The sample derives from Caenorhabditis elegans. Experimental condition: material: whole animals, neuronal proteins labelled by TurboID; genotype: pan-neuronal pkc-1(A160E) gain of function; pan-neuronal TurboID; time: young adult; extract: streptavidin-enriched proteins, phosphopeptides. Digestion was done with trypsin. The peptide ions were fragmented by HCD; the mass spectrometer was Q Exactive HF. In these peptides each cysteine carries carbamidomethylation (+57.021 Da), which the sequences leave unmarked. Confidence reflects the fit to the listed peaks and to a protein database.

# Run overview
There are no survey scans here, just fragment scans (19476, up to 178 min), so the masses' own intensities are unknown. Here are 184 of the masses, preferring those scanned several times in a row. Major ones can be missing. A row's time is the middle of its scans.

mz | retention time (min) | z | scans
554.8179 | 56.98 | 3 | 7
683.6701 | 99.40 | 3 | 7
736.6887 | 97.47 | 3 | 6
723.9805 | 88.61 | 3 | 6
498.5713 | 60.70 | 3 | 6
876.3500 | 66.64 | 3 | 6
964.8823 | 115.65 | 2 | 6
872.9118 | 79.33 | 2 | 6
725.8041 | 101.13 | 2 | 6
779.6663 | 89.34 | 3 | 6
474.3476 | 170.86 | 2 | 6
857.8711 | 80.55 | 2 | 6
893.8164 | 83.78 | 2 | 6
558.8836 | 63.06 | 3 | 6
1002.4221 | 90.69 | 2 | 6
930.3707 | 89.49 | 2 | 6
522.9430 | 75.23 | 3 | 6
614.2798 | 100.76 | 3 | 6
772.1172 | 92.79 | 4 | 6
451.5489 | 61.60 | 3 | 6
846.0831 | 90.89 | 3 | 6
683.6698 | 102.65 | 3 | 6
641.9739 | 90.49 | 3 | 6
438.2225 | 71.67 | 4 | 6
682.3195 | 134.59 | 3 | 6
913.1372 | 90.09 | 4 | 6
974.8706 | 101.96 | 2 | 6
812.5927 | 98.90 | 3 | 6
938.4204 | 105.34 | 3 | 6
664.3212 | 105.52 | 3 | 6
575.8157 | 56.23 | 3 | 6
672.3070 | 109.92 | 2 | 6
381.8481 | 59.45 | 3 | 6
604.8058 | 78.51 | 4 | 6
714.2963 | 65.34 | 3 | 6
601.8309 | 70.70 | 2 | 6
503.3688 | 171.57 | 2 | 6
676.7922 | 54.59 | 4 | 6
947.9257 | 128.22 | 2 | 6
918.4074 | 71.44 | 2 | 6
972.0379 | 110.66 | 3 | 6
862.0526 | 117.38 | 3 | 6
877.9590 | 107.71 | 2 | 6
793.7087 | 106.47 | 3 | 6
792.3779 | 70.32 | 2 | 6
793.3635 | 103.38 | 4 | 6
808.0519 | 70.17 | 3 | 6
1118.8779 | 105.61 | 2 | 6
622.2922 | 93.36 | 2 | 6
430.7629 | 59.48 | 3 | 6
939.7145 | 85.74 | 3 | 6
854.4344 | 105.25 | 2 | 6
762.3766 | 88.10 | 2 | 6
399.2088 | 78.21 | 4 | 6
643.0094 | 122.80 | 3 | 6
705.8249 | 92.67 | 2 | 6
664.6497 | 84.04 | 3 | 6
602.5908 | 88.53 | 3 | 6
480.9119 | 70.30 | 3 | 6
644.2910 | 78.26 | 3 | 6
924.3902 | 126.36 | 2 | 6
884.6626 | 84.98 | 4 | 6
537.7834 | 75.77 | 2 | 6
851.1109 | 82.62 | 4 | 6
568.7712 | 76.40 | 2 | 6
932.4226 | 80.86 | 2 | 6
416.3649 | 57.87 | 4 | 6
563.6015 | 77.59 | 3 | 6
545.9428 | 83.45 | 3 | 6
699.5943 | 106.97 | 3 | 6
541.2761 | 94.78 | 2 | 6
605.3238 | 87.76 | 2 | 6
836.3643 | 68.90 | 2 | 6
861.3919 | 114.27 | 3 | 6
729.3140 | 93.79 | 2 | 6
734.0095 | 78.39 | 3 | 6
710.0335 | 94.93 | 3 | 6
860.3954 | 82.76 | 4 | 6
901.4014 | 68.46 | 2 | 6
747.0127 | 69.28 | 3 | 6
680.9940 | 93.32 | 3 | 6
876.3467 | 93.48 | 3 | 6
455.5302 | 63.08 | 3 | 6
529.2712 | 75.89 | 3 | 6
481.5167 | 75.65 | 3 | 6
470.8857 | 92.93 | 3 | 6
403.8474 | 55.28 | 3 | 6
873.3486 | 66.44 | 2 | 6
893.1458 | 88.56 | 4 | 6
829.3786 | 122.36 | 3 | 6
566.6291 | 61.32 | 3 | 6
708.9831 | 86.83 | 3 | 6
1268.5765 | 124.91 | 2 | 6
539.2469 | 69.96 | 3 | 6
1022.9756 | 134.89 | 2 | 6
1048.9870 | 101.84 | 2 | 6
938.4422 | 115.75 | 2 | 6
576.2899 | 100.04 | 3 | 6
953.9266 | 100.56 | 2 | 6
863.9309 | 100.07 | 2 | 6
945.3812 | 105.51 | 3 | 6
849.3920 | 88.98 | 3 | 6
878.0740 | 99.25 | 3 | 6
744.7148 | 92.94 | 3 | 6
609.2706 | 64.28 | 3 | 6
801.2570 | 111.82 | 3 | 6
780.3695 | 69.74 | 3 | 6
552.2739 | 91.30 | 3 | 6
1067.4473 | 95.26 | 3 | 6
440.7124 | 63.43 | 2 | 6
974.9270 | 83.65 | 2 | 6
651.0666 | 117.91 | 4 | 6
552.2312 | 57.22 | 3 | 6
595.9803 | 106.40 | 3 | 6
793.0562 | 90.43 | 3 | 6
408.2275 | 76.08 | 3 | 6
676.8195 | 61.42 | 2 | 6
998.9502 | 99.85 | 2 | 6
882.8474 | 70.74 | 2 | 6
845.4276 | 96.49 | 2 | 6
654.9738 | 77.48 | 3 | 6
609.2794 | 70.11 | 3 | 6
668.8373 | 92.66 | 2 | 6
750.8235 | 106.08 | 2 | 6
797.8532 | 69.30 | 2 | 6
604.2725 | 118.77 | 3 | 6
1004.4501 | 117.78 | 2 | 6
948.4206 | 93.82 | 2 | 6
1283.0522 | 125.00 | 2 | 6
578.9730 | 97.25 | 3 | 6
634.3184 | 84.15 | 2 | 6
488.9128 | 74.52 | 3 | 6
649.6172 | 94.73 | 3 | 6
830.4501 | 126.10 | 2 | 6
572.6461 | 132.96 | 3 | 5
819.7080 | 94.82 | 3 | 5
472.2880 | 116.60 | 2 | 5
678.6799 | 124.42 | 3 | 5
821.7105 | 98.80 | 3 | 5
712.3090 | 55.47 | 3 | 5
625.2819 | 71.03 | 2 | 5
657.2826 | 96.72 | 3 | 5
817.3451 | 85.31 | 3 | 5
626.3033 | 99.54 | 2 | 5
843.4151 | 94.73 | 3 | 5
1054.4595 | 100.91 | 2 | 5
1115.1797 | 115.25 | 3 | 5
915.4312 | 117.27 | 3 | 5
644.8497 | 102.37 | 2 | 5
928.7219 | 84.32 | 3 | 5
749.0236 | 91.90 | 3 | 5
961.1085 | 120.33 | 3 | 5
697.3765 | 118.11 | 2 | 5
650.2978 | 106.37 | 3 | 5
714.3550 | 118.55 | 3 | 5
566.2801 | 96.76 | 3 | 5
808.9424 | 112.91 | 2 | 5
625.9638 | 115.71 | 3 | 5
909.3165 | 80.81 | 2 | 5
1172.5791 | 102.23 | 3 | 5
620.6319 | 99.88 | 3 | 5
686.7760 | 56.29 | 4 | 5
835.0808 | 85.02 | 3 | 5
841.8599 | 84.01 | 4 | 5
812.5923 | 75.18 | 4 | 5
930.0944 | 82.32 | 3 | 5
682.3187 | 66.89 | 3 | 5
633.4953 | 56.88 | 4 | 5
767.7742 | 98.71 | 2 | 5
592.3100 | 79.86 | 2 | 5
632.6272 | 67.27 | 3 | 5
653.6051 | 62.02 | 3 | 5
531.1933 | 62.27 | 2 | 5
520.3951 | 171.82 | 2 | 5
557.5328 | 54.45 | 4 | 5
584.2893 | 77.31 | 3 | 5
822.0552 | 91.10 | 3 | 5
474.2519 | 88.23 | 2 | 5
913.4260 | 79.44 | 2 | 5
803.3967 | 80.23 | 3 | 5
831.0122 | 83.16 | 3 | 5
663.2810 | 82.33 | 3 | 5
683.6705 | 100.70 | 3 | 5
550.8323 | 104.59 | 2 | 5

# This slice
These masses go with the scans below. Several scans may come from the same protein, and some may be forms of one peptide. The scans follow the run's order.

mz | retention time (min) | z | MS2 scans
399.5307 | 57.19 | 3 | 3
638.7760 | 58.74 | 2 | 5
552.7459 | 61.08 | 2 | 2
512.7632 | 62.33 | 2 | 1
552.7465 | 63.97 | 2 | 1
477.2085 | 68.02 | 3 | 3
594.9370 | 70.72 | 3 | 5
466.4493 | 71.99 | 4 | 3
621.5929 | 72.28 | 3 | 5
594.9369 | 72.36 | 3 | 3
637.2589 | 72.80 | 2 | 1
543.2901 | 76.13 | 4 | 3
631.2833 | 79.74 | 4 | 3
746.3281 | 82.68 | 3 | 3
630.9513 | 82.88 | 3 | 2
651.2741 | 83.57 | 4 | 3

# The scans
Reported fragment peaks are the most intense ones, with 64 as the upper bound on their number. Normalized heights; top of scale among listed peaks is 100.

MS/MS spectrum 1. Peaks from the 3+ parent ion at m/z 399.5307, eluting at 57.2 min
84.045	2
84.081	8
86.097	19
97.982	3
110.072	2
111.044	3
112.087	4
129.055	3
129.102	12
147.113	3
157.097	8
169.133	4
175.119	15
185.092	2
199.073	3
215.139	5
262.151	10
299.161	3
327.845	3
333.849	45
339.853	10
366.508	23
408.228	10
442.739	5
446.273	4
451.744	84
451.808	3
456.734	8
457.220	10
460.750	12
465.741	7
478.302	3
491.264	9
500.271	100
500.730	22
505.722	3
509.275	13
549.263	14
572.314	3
Interpreted peaks: 175.119 (y1 +R), 262.151 (y2 +S), 446.273 (y4 +AI), 457.220 (y8 2+), 500.730 (y9 2+ +S), 549.263 (y10 2+ +P), 366.508 (y10 3+), 572.314 (y6-H3PO4), 408.228 (y8-H3PO4 2+), 451.744 (y9-H3PO4 2+), 500.271 (y10-H3PO4 2+), 509.275 (b5-H2O), 169.133 (a2), 157.097 (int(PS-CO)), 185.092 (int(PS)), 86.097 (imm(L/I)), 112.087 (imm(R-NH3))
Candidate peptides:
1) VPSSRGS(+79.97)AISR | 0.65
2) VPSS(+79.97)RGSAISR | 0.35
The fragments leave the site open.
Source protein: Calcineurin-interacting protein 2 (cnp-2, Q9U2D6)

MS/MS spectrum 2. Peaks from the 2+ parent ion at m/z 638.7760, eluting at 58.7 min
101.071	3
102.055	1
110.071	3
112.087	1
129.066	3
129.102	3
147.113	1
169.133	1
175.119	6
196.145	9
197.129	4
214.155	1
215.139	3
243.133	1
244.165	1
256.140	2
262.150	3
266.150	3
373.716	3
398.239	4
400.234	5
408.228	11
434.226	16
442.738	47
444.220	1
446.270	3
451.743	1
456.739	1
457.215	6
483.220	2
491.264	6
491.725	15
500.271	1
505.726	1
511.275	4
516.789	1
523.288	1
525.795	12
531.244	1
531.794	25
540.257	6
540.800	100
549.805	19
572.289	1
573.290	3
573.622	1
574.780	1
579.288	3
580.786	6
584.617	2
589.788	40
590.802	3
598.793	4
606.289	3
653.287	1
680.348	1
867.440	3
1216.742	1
Interpreted peaks: 175.119 (y1 +R), 262.150 (y2 +S), 446.270 (y4 +AI), 373.716 (y7 2+ +RGS), 457.215 (y8 2+ +S(+79.97)), 197.129 (b2 +VP), 408.228 (y8-H3PO4 2+), 491.725 (y9-H3PO4 2+), 540.257 (y10-H3PO4 2+), 266.150 (b3-H3PO4), 169.133 (a2), 589.788 (precursor-H3PO4 2+), 112.087 (imm(R-NH3))
Candidate peptides:
1) VPS(+79.97)S(+79.97)RGSAISR | 0.85
2) VPS(+79.97)SRGS(+79.97)AISR | 0.10
The fragments leave the site open.
Source protein: Calcineurin-interacting protein 2 (cnp-2, Q9U2D6)

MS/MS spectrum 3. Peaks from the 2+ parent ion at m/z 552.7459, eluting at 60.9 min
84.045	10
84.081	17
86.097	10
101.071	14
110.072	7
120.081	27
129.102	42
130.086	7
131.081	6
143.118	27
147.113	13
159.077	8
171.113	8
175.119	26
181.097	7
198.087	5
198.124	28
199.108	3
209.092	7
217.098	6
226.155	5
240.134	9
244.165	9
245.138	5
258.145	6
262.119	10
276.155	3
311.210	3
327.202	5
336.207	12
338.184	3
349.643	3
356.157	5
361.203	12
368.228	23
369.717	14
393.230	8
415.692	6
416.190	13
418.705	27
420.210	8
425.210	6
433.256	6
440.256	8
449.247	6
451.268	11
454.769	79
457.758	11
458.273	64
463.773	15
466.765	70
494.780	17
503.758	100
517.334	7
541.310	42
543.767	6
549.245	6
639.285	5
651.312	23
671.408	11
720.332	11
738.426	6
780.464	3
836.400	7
Interpreted peaks: 175.119 (y1 +R), 458.273 (y4 +PSV), 639.285 (y5 +T(+79.97)), 171.113 (b2 +GI), 440.256 (y4-H2O), 541.310 (y5-H3PO4), 836.400 (y7-H3PO4), 418.705 (y7-H3PO4 2+), 240.134 (b3-H3PO4), 368.228 (b4-H3PO4), 549.245 (b5-H3PO4), 143.118 (a2), 503.758 (precursor-H3PO4 2+), 84.081 (imm(K-NH3)), 86.097 (imm(L/I))
Candidate peptides:
1) GIS(+79.97)KT(+79.97)PSVR | 0.99
Source protein: Calcineurin-interacting protein 2 (cnp-2, Q9U2D6)

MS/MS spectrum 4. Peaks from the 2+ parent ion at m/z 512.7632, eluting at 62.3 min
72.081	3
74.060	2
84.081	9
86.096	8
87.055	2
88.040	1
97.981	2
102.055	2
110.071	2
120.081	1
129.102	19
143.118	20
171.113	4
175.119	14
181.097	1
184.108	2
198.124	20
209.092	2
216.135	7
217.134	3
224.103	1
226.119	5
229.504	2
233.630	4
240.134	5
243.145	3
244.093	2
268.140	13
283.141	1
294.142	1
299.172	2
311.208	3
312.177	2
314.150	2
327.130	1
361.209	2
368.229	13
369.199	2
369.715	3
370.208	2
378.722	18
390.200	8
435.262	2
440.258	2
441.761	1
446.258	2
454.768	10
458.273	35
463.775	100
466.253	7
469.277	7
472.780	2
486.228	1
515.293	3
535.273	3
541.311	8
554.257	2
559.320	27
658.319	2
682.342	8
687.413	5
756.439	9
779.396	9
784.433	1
Against scan 3, this peptide measures about 79.97 Da lighter. The peaks in common include that scan's b2, y1 and y4. Shifted by that mass: scan 3's y5 to 559.320.
Interpreted peaks: 175.119 (y1 +R), 458.273 (y4 +PSV), 559.320 (y5 +T), 687.413 (y6 +K), 171.113 (b2 +GI), 440.258 (y4-H2O), 541.311 (y5-H2O), 756.439 (y7-H3PO4), 378.722 (y7-H3PO4 2+), 435.262 (y8-H3PO4 2+), 240.134 (b3-H3PO4), 368.229 (b4-H3PO4), 469.277 (b5-H3PO4), 143.118 (a2), 463.775 (precursor-H3PO4 2+), 72.081 (imm(V)), 74.060 (imm(T)), 84.081 (imm(K-NH3)), 86.096 (imm(L/I))
Candidate peptides:
1) GIS(+79.97)KTPSVR | 0.99
Source protein: Calcineurin-interacting protein 2 (cnp-2, Q9U2D6)

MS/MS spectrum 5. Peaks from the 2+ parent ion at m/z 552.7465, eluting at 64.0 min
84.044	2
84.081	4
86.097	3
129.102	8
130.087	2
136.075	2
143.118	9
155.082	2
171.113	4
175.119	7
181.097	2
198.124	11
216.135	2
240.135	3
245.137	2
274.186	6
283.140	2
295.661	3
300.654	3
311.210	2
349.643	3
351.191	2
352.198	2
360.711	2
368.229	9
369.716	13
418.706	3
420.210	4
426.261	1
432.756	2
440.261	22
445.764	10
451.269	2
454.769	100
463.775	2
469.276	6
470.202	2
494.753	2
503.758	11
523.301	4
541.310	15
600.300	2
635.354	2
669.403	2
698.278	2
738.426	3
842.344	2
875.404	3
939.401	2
Interpreted peaks: 175.119 (y1 +R), 274.186 (y2 +V), 171.113 (b2 +GI), 440.261 (y4-H3PO4), 541.310 (y5-H3PO4), 669.403 (y6-H3PO4), 418.706 (y7-H3PO4 2+), 240.135 (b3-H3PO4), 368.229 (b4-H3PO4), 469.276 (b5-H3PO4), 143.118 (a2), 503.758 (precursor-H3PO4 2+), 84.081 (imm(K-NH3)), 86.097 (imm(L/I))
Candidate peptides:
1) GIS(+79.97)KTPS(+79.97)VR | 0.98
Source protein: Calcineurin-interacting protein 2 (cnp-2, Q9U2D6)

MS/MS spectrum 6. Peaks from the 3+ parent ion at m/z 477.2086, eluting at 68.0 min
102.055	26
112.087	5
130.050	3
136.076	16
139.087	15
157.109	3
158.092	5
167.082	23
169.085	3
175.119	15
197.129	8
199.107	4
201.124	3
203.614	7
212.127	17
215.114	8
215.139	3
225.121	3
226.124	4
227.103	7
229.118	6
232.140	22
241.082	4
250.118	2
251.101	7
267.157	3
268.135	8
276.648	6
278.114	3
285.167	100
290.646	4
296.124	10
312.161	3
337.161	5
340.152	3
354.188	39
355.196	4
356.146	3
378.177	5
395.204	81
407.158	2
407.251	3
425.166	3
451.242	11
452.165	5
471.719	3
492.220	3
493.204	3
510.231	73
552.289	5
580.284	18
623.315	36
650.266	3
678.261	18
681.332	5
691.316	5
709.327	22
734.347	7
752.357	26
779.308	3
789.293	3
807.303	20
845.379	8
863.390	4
Interpreted peaks: 175.119 (y1 +R), 232.140 (y2 +G), 395.204 (y3 +Y), 510.231 (y4 +D), 623.315 (y5 +L), 312.161 (y5 2+), 752.357 (y6 +E), 285.167 (b2 +RQ), 452.165 (b3 +S(+79.97)), 678.261 (b5 +PE), 807.303 (b6 +E), 157.109 (y1-H2O), 158.092 (y1-NH3), 215.114 (y2-NH3), 378.177 (y3-NH3), 492.220 (y4-H2O), 493.204 (y4-NH3), 734.347 (y6-H2O), 863.390 (y7-H2O), 267.157 (b2-H2O), 354.188 (b3-H3PO4), 451.242 (b4-H3PO4), 226.124 (b4-H3PO4 2+), 580.284 (b5-H3PO4), 290.646 (b5-H3PO4 2+), 709.327 (b6-H3PO4), 789.293 (b6-H2O), 650.266 (a5), 779.308 (a6), 199.107 (int(PE-CO)), 201.124 (int(LD-CO)), 227.103 (int(PE)), 229.118 (int(LD)), 356.146 (int(PEE)), 102.055 (imm(E)), 112.087 (imm(R-NH3)), 136.076 (imm(Y))
Candidate peptides:
1) RQS(+79.97)PEELDYGR | 0.99
Source protein: Calcineurin-interacting protein 2 (cnp-2, Q9U2D6)

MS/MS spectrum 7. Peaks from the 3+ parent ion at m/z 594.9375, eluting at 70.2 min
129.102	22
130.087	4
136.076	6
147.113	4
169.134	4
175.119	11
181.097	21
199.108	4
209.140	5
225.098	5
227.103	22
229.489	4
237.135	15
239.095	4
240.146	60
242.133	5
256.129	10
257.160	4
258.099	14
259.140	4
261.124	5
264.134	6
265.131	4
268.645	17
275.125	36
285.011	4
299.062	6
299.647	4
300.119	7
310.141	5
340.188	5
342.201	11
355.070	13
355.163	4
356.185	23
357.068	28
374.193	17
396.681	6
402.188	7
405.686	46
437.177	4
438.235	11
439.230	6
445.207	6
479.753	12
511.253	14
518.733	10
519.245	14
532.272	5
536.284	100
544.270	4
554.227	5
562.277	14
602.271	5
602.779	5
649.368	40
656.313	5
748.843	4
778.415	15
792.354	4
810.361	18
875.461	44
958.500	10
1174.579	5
Interpreted peaks: 175.119 (y1 +R), 439.230 (y3 +YT), 536.284 (y4 +P), 268.645 (y4 2+), 649.368 (y5 +L), 778.415 (y6 +E), 875.461 (y7 +P), 438.235 (y7 2+), 275.125 (b2 +HH), 374.193 (b3 +V), 511.253 (b4 +H), 256.129 (b4 2+), 299.647 (b5 2+ +S), 259.140 (y2-NH3), 958.500 (y8-H3PO4), 479.753 (y8-H3PO4 2+), 544.270 (y9-H3PO4 2+), 1174.579 (y10-H3PO4), 356.185 (b3-H2O), 355.163 (b6-H2O 2+), 810.361 (b7-H3PO4), 405.686 (b7-H3PO4 2+), 518.733 (b9-H3PO4 2+), 562.277 (precursor-H3PO4 3+), 199.108 (int(PE-CO)), 209.140 (int(HV-CO)), 225.098 (int(HS)), 227.103 (int(PE)), 237.135 (int(HV)), 261.124 (int(PY)), 340.188 (int(PEL)), 136.076 (imm(Y))
Candidate peptides:
1) HHVHSET(+79.97)PELPYTR | 0.95
Source protein: Calcineurin-interacting protein 2 (cnp-2, Q9U2D6)

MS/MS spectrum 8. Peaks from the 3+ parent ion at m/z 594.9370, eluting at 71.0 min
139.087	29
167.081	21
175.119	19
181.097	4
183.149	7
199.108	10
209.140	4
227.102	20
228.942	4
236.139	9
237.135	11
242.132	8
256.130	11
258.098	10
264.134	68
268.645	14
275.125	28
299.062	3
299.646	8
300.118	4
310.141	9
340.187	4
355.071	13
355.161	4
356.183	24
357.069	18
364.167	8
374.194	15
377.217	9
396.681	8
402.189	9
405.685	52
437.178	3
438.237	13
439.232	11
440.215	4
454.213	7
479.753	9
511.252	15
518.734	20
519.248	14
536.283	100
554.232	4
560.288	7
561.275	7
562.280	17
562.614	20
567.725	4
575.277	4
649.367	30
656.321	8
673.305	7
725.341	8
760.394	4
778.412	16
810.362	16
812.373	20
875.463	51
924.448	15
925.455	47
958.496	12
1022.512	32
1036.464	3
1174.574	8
Same precursor as scan 7. Shared peaks include scan 7's y1, y3, y4, y4 2+, y5, y6, y7 and y7 2+.
Interpreted peaks: 175.119 (y1 +R), 439.232 (y3 +YT), 536.283 (y4 +P), 268.645 (y4 2+), 649.367 (y5 +L), 778.412 (y6 +E), 875.463 (y7 +P), 438.237 (y7 2+), 275.125 (b2 +HH), 374.194 (b3 +V), 511.252 (b4 +H), 256.130 (b4 2+), 299.646 (b5 2+ +S), 364.167 (b6 2+ +E), 567.725 (b9 2+ +T(+79.97)PE), 760.394 (y6-H2O), 958.496 (y8-H3PO4), 479.753 (y8-H3PO4 2+), 1174.574 (y10-H3PO4), 656.321 (y11-H3PO4 2+), 356.183 (b3-H2O), 355.161 (b6-H2O 2+), 810.362 (b7-H3PO4), 405.685 (b7-H3PO4 2+), 454.213 (b8-H3PO4 2+), 1036.464 (b9-H3PO4), 518.734 (b9-H3PO4 2+), 575.277 (b10-H3PO4 2+), 562.280 (precursor-H3PO4 3+), 199.108 (int(PE-CO)), 209.140 (int(HV-CO)), 227.102 (int(PE)), 237.135 (int(HV)), 340.187 (int(PEL)), 562.614 (precursor-H3PO4 3+ 13C)
Candidate peptides:
1) HHVHSET(+79.97)PELPYTR | 0.99
Source protein: Calcineurin-interacting protein 2 (cnp-2, Q9U2D6)

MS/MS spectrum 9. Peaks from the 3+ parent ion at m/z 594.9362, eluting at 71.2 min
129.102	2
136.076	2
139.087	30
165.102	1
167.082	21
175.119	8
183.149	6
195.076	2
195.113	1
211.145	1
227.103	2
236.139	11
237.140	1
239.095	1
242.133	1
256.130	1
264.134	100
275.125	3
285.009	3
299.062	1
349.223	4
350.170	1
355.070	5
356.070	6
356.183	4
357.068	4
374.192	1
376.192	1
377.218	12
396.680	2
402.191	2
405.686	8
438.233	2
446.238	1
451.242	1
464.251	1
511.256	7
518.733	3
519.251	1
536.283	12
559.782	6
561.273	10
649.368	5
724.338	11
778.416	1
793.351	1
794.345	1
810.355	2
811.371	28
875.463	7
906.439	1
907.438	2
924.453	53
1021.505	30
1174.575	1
The same precursor as scan 8 and at about the same time. Recurring here: that scan's b4, b4 2+, y1, y4, y5, y6, y7 and y7 2+.
Interpreted peaks: 175.119 (y1 +R), 536.283 (y4 +PYT), 649.368 (y5 +L), 778.416 (y6 +E), 875.463 (y7 +P), 438.233 (y7 2+), 275.125 (b2 +HH), 374.192 (b3 +V), 511.256 (b4 +H), 256.130 (b4 2+), 519.251 (y4-NH3), 1174.575 (y10-H3PO4), 356.183 (b3-H2O), 810.355 (b7-H3PO4), 405.686 (b7-H3PO4 2+), 518.733 (b9-H3PO4 2+), 136.076 (imm(Y))
Candidate peptides:
1) HHVHSET(+79.97)PELPYTR | 0.55
2) HHVHS(+79.97)ETPELPYTR | 0.45
The fragments leave the site open.
Source protein: Calcineurin-interacting protein 2 (cnp-2, Q9U2D6)

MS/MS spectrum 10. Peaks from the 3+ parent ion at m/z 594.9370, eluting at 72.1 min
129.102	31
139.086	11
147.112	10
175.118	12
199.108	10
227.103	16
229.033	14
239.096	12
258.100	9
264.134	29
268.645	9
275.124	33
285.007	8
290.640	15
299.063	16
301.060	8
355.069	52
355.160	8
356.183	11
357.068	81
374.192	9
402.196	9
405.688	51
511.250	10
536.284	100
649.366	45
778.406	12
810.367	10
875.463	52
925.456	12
The same precursor as scan 8. A modification may sit on another residue here, which would move the fragments between the two sites. The peaks in common include that scan's b3, b4, y1, y4, y4 2+, y5, y6 and y7.
Interpreted peaks: 175.118 (y1 +R), 536.284 (y4 +PYT), 268.645 (y4 2+), 649.366 (y5 +L), 778.406 (y6 +E), 875.463 (y7 +P), 275.124 (b2 +HH), 374.192 (b3 +V), 511.250 (b4 +H), 356.183 (b3-H2O), 290.640 (b5-H3PO4 2+), 355.160 (b6-H3PO4 2+), 810.367 (b7-H3PO4), 405.688 (b7-H3PO4 2+), 199.108 (int(TP)), 227.103 (int(PE))
Candidate peptides:
1) HHVHS(+79.97)ETPELPYTR | 0.85
2) HHVHSET(+79.97)PELPYTR | 0.10
The fragments leave the site open.
Source protein: Calcineurin-interacting protein 2 (cnp-2, Q9U2D6)

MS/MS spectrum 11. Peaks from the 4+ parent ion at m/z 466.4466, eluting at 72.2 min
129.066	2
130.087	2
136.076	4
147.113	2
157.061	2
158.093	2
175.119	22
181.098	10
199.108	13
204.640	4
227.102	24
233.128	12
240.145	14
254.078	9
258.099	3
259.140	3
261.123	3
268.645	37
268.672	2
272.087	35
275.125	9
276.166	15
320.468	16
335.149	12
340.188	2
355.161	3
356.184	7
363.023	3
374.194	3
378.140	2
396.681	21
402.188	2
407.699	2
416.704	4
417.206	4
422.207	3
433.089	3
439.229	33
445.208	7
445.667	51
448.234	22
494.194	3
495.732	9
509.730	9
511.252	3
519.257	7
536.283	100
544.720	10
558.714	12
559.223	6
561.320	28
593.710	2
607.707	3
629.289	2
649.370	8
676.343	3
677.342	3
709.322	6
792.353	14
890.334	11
Against scan 7, the neutral mass is about 79.97 Da heavier. Recurring here: that scan's b2, b3, b4, y1, y3, y4, y4 2+ and y5.
Interpreted peaks: 175.119 (y1 +R), 276.166 (y2 +T), 439.229 (y3 +Y), 536.283 (y4 +P), 268.645 (y4 2+), 649.370 (y5 +L), 275.125 (b2 +HH), 374.194 (b3 +V), 511.252 (b4 +H), 607.707 (b9 2+), 158.093 (y1-NH3), 259.140 (y2-NH3), 422.207 (y3-NH3), 519.257 (y4-NH3), 356.184 (b3-H2O), 709.322 (b6-H3PO4), 355.161 (b6-H3PO4 2+), 890.334 (b7-H3PO4), 445.667 (b7-H3PO4 2+), 494.194 (b8-H3PO4 2+), 558.714 (b9-H3PO4 2+), 199.108 (int(PE-CO)), 227.102 (int(PE)), 233.128 (int(PY-CO)), 261.123 (int(PY)), 340.188 (int(PEL)), 136.076 (imm(Y))
Candidate peptides:
1) HHVHS(+79.97)ET(+79.97)PELPYTR | 0.99
Source protein: Calcineurin-interacting protein 2 (cnp-2, Q9U2D6)

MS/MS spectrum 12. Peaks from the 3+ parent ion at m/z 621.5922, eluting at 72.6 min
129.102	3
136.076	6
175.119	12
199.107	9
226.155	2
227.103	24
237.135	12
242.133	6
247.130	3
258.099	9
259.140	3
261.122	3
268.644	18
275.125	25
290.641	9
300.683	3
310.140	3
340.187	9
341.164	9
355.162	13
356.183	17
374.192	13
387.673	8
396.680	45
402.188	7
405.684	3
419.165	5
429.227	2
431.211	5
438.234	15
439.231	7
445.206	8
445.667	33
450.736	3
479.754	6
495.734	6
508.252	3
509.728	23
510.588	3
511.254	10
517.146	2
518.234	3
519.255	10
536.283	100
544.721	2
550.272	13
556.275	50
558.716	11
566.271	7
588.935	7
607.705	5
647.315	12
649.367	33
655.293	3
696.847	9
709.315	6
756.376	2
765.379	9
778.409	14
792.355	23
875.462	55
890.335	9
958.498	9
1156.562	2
Same neutral mass as scan 11, at another charge and at about the same time. The peaks in common include scan 11's b3, b4, b9 2+, y1, y3, y4, y4 2+ and y5.
Interpreted peaks: 175.119 (y1 +R), 439.231 (y3 +YT), 536.283 (y4 +P), 268.644 (y4 2+), 649.367 (y5 +L), 778.409 (y6 +E), 875.462 (y7 +P), 438.234 (y7 2+), 275.125 (b2 +HH), 374.192 (b3 +V), 511.254 (b4 +H), 607.705 (b9 2+), 259.140 (y2-NH3), 519.255 (y4-NH3), 429.227 (y7-H2O 2+), 958.498 (y8-H3PO4), 479.754 (y8-H3PO4 2+), 356.183 (b3-H2O), 290.641 (b5-H3PO4 2+), 709.315 (b6-H3PO4), 355.162 (b6-H3PO4 2+), 890.335 (b7-H3PO4), 445.667 (b7-H3PO4 2+), 558.716 (b9-H3PO4 2+), 247.130 (a2), 588.935 (precursor-H3PO4 3+), 199.107 (int(PE-CO)), 227.103 (int(PE)), 237.135 (int(HV)), 261.122 (int(PY)), 340.187 (int(PEL)), 136.076 (imm(Y))
Candidate peptides:
1) HHVHS(+79.97)ET(+79.97)PELPYTR | 0.99
Source protein: Calcineurin-interacting protein 2 (cnp-2, Q9U2D6)

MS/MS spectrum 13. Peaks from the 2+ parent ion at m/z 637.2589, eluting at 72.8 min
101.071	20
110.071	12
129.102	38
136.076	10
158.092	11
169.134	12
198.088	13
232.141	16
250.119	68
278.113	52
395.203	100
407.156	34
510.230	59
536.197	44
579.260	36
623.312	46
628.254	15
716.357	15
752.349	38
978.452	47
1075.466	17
Compared with scan 6, this peptide measures about 156.10 Da lighter. Shared peaks include that scan's y2, y3, y4, y5 and y6.
Interpreted peaks: 232.141 (y2 +GR), 395.203 (y3 +Y), 510.230 (y4 +D), 623.312 (y5 +L), 752.349 (y6 +E), 978.452 (y8 +PE), 158.092 (y1-NH3), 198.088 (b2-H3PO4), 101.071 (a1), 628.254 (precursor-H2O 2+), 136.076 (imm(Y))
Candidate peptides:
1) QS(+79.97)PEELDYGR | 0.99
Source protein: Calcineurin-interacting protein 2 (cnp-2, Q9U2D6)

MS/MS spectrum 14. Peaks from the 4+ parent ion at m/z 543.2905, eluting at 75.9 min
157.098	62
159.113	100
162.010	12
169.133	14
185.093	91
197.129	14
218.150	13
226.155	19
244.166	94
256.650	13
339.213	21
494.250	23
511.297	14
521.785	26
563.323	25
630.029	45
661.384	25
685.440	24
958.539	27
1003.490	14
Interpreted peaks: 218.150 (y2 +AK), 685.440 (y6), 563.323 (y10 2+), 661.384 (y12 2+ +PV), 185.093 (b2 +SP), 157.098 (a2)
Candidate peptides:
1) SPS(+79.97)EVRIPVTTTHTRPIAK | 0.65
2) S(+79.97)PSEVRIPVTTTHTRPIAK | 0.20
The fragments leave the site open.
Source protein: Calcineurin-interacting protein 2 (cnp-2, Q9U2D6)

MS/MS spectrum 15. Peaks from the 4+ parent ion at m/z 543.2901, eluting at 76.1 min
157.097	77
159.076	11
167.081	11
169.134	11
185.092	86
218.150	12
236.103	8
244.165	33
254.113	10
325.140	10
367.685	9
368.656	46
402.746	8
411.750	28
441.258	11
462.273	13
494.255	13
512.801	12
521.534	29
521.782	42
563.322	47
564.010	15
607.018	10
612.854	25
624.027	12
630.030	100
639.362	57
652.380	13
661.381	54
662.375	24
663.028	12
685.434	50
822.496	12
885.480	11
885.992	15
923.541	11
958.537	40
Interpreted peaks: 218.150 (y2 +AK), 685.434 (y6), 822.496 (y7 +H), 411.750 (y7 2+), 923.541 (y8 +T), 462.273 (y8 2+), 512.801 (y9 2+ +T), 563.322 (y10 2+ +T), 612.854 (y11 2+ +V), 661.381 (y12 2+ +P), 441.258 (y12 3+), 564.010 (y15 3+ +VRI), 607.018 (y16 3+ +E), 521.534 (y18 4+ +PS(+79.97)), 185.092 (b2 +SP), 368.656 (b6 2+), 402.746 (y7-H2O 2+), 652.380 (y12-H2O 2+), 167.081 (b2-H2O), 254.113 (b3-H3PO4), 157.097 (a2), 521.782 (y18 4+ 13C)
Candidate peptides:
1) SPS(+79.97)EVRIPVTTTHTRPIAK | 0.50
2) S(+79.97)PSEVRIPVTTTHTRPIAK | 0.50
The fragments leave the site open.
Source protein: Calcineurin-interacting protein 2 (cnp-2, Q9U2D6)

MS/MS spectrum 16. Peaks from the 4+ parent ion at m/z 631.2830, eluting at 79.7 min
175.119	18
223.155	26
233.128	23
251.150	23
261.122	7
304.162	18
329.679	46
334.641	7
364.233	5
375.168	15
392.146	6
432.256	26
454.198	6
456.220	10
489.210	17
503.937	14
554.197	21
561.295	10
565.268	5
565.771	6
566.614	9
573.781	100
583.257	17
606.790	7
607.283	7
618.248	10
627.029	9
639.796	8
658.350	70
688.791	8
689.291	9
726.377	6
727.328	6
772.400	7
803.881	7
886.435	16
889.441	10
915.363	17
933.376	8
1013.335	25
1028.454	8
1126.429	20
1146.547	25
Interpreted peaks: 175.119 (y1 +R), 304.162 (y2 +E), 432.256 (y3 +K), 561.295 (y4 +E), 658.350 (y5 +P), 329.679 (y5 2+), 772.400 (y6 +N), 886.435 (y7 +N), 1146.547 (y9 +PY), 573.781 (y9 2+), 503.937 (y12 3+ +IHI), 554.197 (b4), 1013.335 (b8), 1126.429 (b9 +I), 688.791 (b11 2+ +HI), 565.268 (y9-NH3 2+), 456.220 (b4-H3PO4), 915.363 (b8-H3PO4), 1028.454 (b9-H3PO4), 583.257 (b10-H3PO4 2+), 639.796 (b11-H3PO4 2+), 606.790 (precursor-H3PO4 4+), 627.029 (precursor-NH3 4+), 223.155 (int(IH-CO)), 233.128 (int(PY-CO)), 251.150 (int(IH)), 261.122 (int(PY)), 364.233 (int(IHI)), 375.168 (int(PYN)), 489.210 (int(PYNN)), 565.771 (y9-NH3 2+ 13C), 689.291 (b11 2+ 13C)
Candidate peptides:
1) SERT(+79.97)PCSDIHIPYNNPEKER | 0.70
2) S(+79.97)ERTPCSDIHIPYNNPEKER | 0.25
The fragments leave the site open.
Source protein: Calcineurin-interacting protein 2 (cnp-2, Q9U2D6)

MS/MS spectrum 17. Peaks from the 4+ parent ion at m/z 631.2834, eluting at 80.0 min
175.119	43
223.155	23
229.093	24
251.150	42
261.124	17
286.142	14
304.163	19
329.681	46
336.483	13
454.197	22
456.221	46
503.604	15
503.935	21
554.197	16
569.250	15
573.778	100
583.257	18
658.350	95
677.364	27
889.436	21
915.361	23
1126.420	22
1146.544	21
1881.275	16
Interpreted peaks: 175.119 (y1 +R), 304.163 (y2 +E), 658.350 (y5 +PEK), 329.681 (y5 2+), 1146.544 (y9), 573.778 (y9 2+), 503.935 (y12 3+ +IHI), 554.197 (b4), 1126.420 (b9), 456.221 (b4-H3PO4), 915.361 (b8-H3PO4), 583.257 (b10-H3PO4 2+), 223.155 (int(IH-CO)), 229.093 (int(NN)), 251.150 (int(IH)), 261.124 (int(PY))
Candidate peptides:
1) SERT(+79.97)PCSDIHIPYNNPEKER | 0.65
2) S(+79.97)ERTPCSDIHIPYNNPEKER | 0.25
The fragments leave the site open.
Source protein: Calcineurin-interacting protein 2 (cnp-2, Q9U2D6)

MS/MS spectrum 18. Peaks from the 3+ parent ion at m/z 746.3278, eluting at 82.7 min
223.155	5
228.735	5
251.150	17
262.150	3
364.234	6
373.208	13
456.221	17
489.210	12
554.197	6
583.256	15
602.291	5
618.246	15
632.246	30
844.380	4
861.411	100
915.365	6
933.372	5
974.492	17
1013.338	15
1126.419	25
Interpreted peaks: 373.208 (y3 +PEK), 861.411 (y7), 974.492 (y8 +I), 554.197 (b4), 1013.338 (b8), 1126.419 (b9 +I), 632.246 (b10 2+ +H), 844.380 (y7-NH3), 456.221 (b4-H3PO4), 915.365 (b8-H3PO4), 583.256 (b10-H3PO4 2+), 223.155 (int(IH-CO)), 251.150 (int(IH)), 364.234 (int(IHI)), 489.210 (int(PYNN))
Candidate peptides:
1) SERT(+79.97)PCSDIHIPYNNPEK | 0.75
2) S(+79.97)ERTPCSDIHIPYNNPEK | 0.10
The fragments leave the site open.
Source protein: Calcineurin-interacting protein 2 (cnp-2, Q9U2D6)

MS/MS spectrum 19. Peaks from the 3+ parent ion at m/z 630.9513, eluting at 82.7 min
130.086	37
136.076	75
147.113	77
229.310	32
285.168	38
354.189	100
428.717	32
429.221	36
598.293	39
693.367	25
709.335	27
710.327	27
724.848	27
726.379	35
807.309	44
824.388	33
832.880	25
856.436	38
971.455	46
Against scan 6, the neutral mass is about 461.23 Da heavier. The peaks in common include scan 6's b2 and b6. Moved by the same mass: scan 6's y2 to 693.367 (y6 here), y3 to 856.436 (y7 here), y4 to 971.455 (y8 here).
Interpreted peaks: 147.113 (y1 +K), 693.367 (y6), 856.436 (y7 +Y), 428.717 (y7 2+), 971.455 (y8 +D), 285.168 (b2 +RQ), 807.309 (b6), 130.086 (y1-NH3), 354.189 (b3-H3PO4), 709.335 (b6-H3PO4), 598.293 (precursor-H3PO4 3+), 136.076 (imm(Y))
Candidate peptides:
1) RQS(+79.97)PEELDYGRFADK | 0.99
Source protein: Calcineurin-interacting protein 2 (cnp-2, Q9U2D6)

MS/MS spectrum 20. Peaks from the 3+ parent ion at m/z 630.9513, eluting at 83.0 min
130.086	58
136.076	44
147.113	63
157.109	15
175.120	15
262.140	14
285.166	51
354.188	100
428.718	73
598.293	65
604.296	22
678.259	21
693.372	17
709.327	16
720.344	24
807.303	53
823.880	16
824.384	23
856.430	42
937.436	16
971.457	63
The same precursor as scan 19 and at about the same time. Recurring here: that scan's b2, b6, y1, y6, y7, y7 2+ and y8.
Interpreted peaks: 147.113 (y1 +K), 262.140 (y2 +D), 693.372 (y6), 856.430 (y7 +Y), 428.718 (y7 2+), 971.457 (y8 +D), 720.344 (y12 2+), 285.166 (b2 +RQ), 678.259 (b5 +S(+79.97)PE), 807.303 (b6 +E), 130.086 (y1-NH3), 354.188 (b3-H3PO4), 709.327 (b6-H3PO4), 937.436 (b8-H3PO4), 823.880 (b14-H3PO4 2+), 598.293 (precursor-H3PO4 3+), 136.076 (imm(Y)), 824.384 (b14-H3PO4 2+ 13C)
Candidate peptides:
1) RQS(+79.97)PEELDYGRFADK | 0.99
Source protein: Calcineurin-interacting protein 2 (cnp-2, Q9U2D6)

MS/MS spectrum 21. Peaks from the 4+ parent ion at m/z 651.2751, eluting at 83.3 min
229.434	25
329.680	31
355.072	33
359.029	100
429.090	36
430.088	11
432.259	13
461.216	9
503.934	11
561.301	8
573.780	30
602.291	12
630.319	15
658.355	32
Interpreted peaks: 432.259 (y3 +KER), 561.301 (y4 +E), 658.355 (y5 +P), 329.680 (y5 2+), 573.780 (y9 2+), 630.319 (y10 2+ +I), 503.934 (y12 3+ +IH)
Candidate peptides:
1) S(+79.97)ERT(+79.97)PCSDIHIPYNNPEKER | 0.35
2) SERT(+79.97)PCS(+79.97)DIHIPYNNPEKER | 0.30
3) S(+79.97)ERTPCS(+79.97)DIHIPYNNPEKER | 0.15
The fragments leave the site open.
Source protein: Calcineurin-interacting protein 2 (cnp-2, Q9U2D6)

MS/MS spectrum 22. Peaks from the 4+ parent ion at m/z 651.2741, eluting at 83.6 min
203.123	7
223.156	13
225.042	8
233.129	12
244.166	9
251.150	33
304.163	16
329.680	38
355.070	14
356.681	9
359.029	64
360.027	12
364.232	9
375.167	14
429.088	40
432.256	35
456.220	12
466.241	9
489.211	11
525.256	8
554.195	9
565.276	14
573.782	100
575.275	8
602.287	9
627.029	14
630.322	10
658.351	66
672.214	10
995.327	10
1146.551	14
Interpreted peaks: 304.163 (y2 +ER), 432.256 (y3 +K), 658.351 (y5 +PE), 329.680 (y5 2+), 525.256 (y8 2+ +YNN), 1146.551 (y9 +P), 573.782 (y9 2+), 630.322 (y10 2+ +I), 466.241 (y11 3+ +H), 554.195 (b4), 456.220 (b4-H3PO4), 995.327 (b8-H3PO4), 223.156 (int(IH-CO)), 251.150 (int(IH)), 364.232 (int(IHI)), 375.167 (int(PYN)), 489.211 (int(PYNN))
Candidate peptides:
1) SERT(+79.97)PCS(+79.97)DIHIPYNNPEKER | 0.60
2) S(+79.97)ERTPCS(+79.97)DIHIPYNNPEKER | 0.25
The fragments leave the site open.
Source protein: Calcineurin-interacting protein 2 (cnp-2, Q9U2D6)

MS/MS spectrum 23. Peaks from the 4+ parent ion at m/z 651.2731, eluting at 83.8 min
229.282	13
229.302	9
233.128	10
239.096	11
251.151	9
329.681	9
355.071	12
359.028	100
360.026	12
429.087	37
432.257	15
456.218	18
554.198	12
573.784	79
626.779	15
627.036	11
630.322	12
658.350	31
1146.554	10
Interpreted peaks: 432.257 (y3 +KER), 658.350 (y5 +PE), 329.681 (y5 2+), 1146.554 (y9), 573.784 (y9 2+), 630.322 (y10 2+ +I), 554.198 (b4), 456.218 (b4-H3PO4), 626.779 (precursor-H3PO4 4+), 251.151 (int(IH)), 627.036 (precursor-H3PO4 4+ 13C)
Candidate peptides:
1) SERT(+79.97)PCS(+79.97)DIHIPYNNPEKER | 0.60
2) S(+79.97)ERTPCS(+79.97)DIHIPYNNPEKER | 0.25
The fragments leave the site open.
Source protein: Calcineurin-interacting protein 2 (cnp-2, Q9U2D6)

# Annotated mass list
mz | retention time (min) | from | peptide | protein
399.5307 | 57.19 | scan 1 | VPSSRGS(+79.97)AISR (site uncertain) | cnp-2
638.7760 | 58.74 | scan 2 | VPS(+79.97)S(+79.97)RGSAISR (site uncertain) | cnp-2
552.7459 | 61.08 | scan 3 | GIS(+79.97)KT(+79.97)PSVR | cnp-2
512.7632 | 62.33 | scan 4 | GIS(+79.97)KTPSVR | cnp-2
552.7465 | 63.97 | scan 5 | GIS(+79.97)KTPS(+79.97)VR | cnp-2
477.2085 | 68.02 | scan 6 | RQS(+79.97)PEELDYGR | cnp-2
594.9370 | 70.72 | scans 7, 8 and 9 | HHVHSET(+79.97)PELPYTR | cnp-2
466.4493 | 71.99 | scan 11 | HHVHS(+79.97)ET(+79.97)PELPYTR | cnp-2
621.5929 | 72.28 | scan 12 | HHVHS(+79.97)ET(+79.97)PELPYTR | cnp-2
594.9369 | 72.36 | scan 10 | HHVHS(+79.97)ETPELPYTR (site uncertain) | cnp-2
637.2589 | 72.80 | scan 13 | QS(+79.97)PEELDYGR | cnp-2
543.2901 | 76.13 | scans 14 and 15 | SPS(+79.97)EVRIPVTTTHTRPIAK (site uncertain) | cnp-2
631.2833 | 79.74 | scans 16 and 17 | SERT(+79.97)PCSDIHIPYNNPEKER (site uncertain) | cnp-2
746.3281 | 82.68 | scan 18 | SERT(+79.97)PCSDIHIPYNNPEK (site uncertain) | cnp-2
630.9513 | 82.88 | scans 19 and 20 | RQS(+79.97)PEELDYGRFADK | cnp-2
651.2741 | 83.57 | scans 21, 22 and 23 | SERT(+79.97)PCS(+79.97)DIHIPYNNPEKER (site uncertain) | cnp-2

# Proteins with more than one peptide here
- Scans 1, 2, 3, 4, 5, 6, 7, 8, 9, 10, 11, 12, 13, 14, 15, 16, 17, 18, 19, 20, 21, 22 and 23: 9 peptides of Calcineurin-interacting protein 2 (cnp-2, Q9U2D6). These scans cover residues 433-443, 463-485, 506-539 and 573-592 of its 732 residues.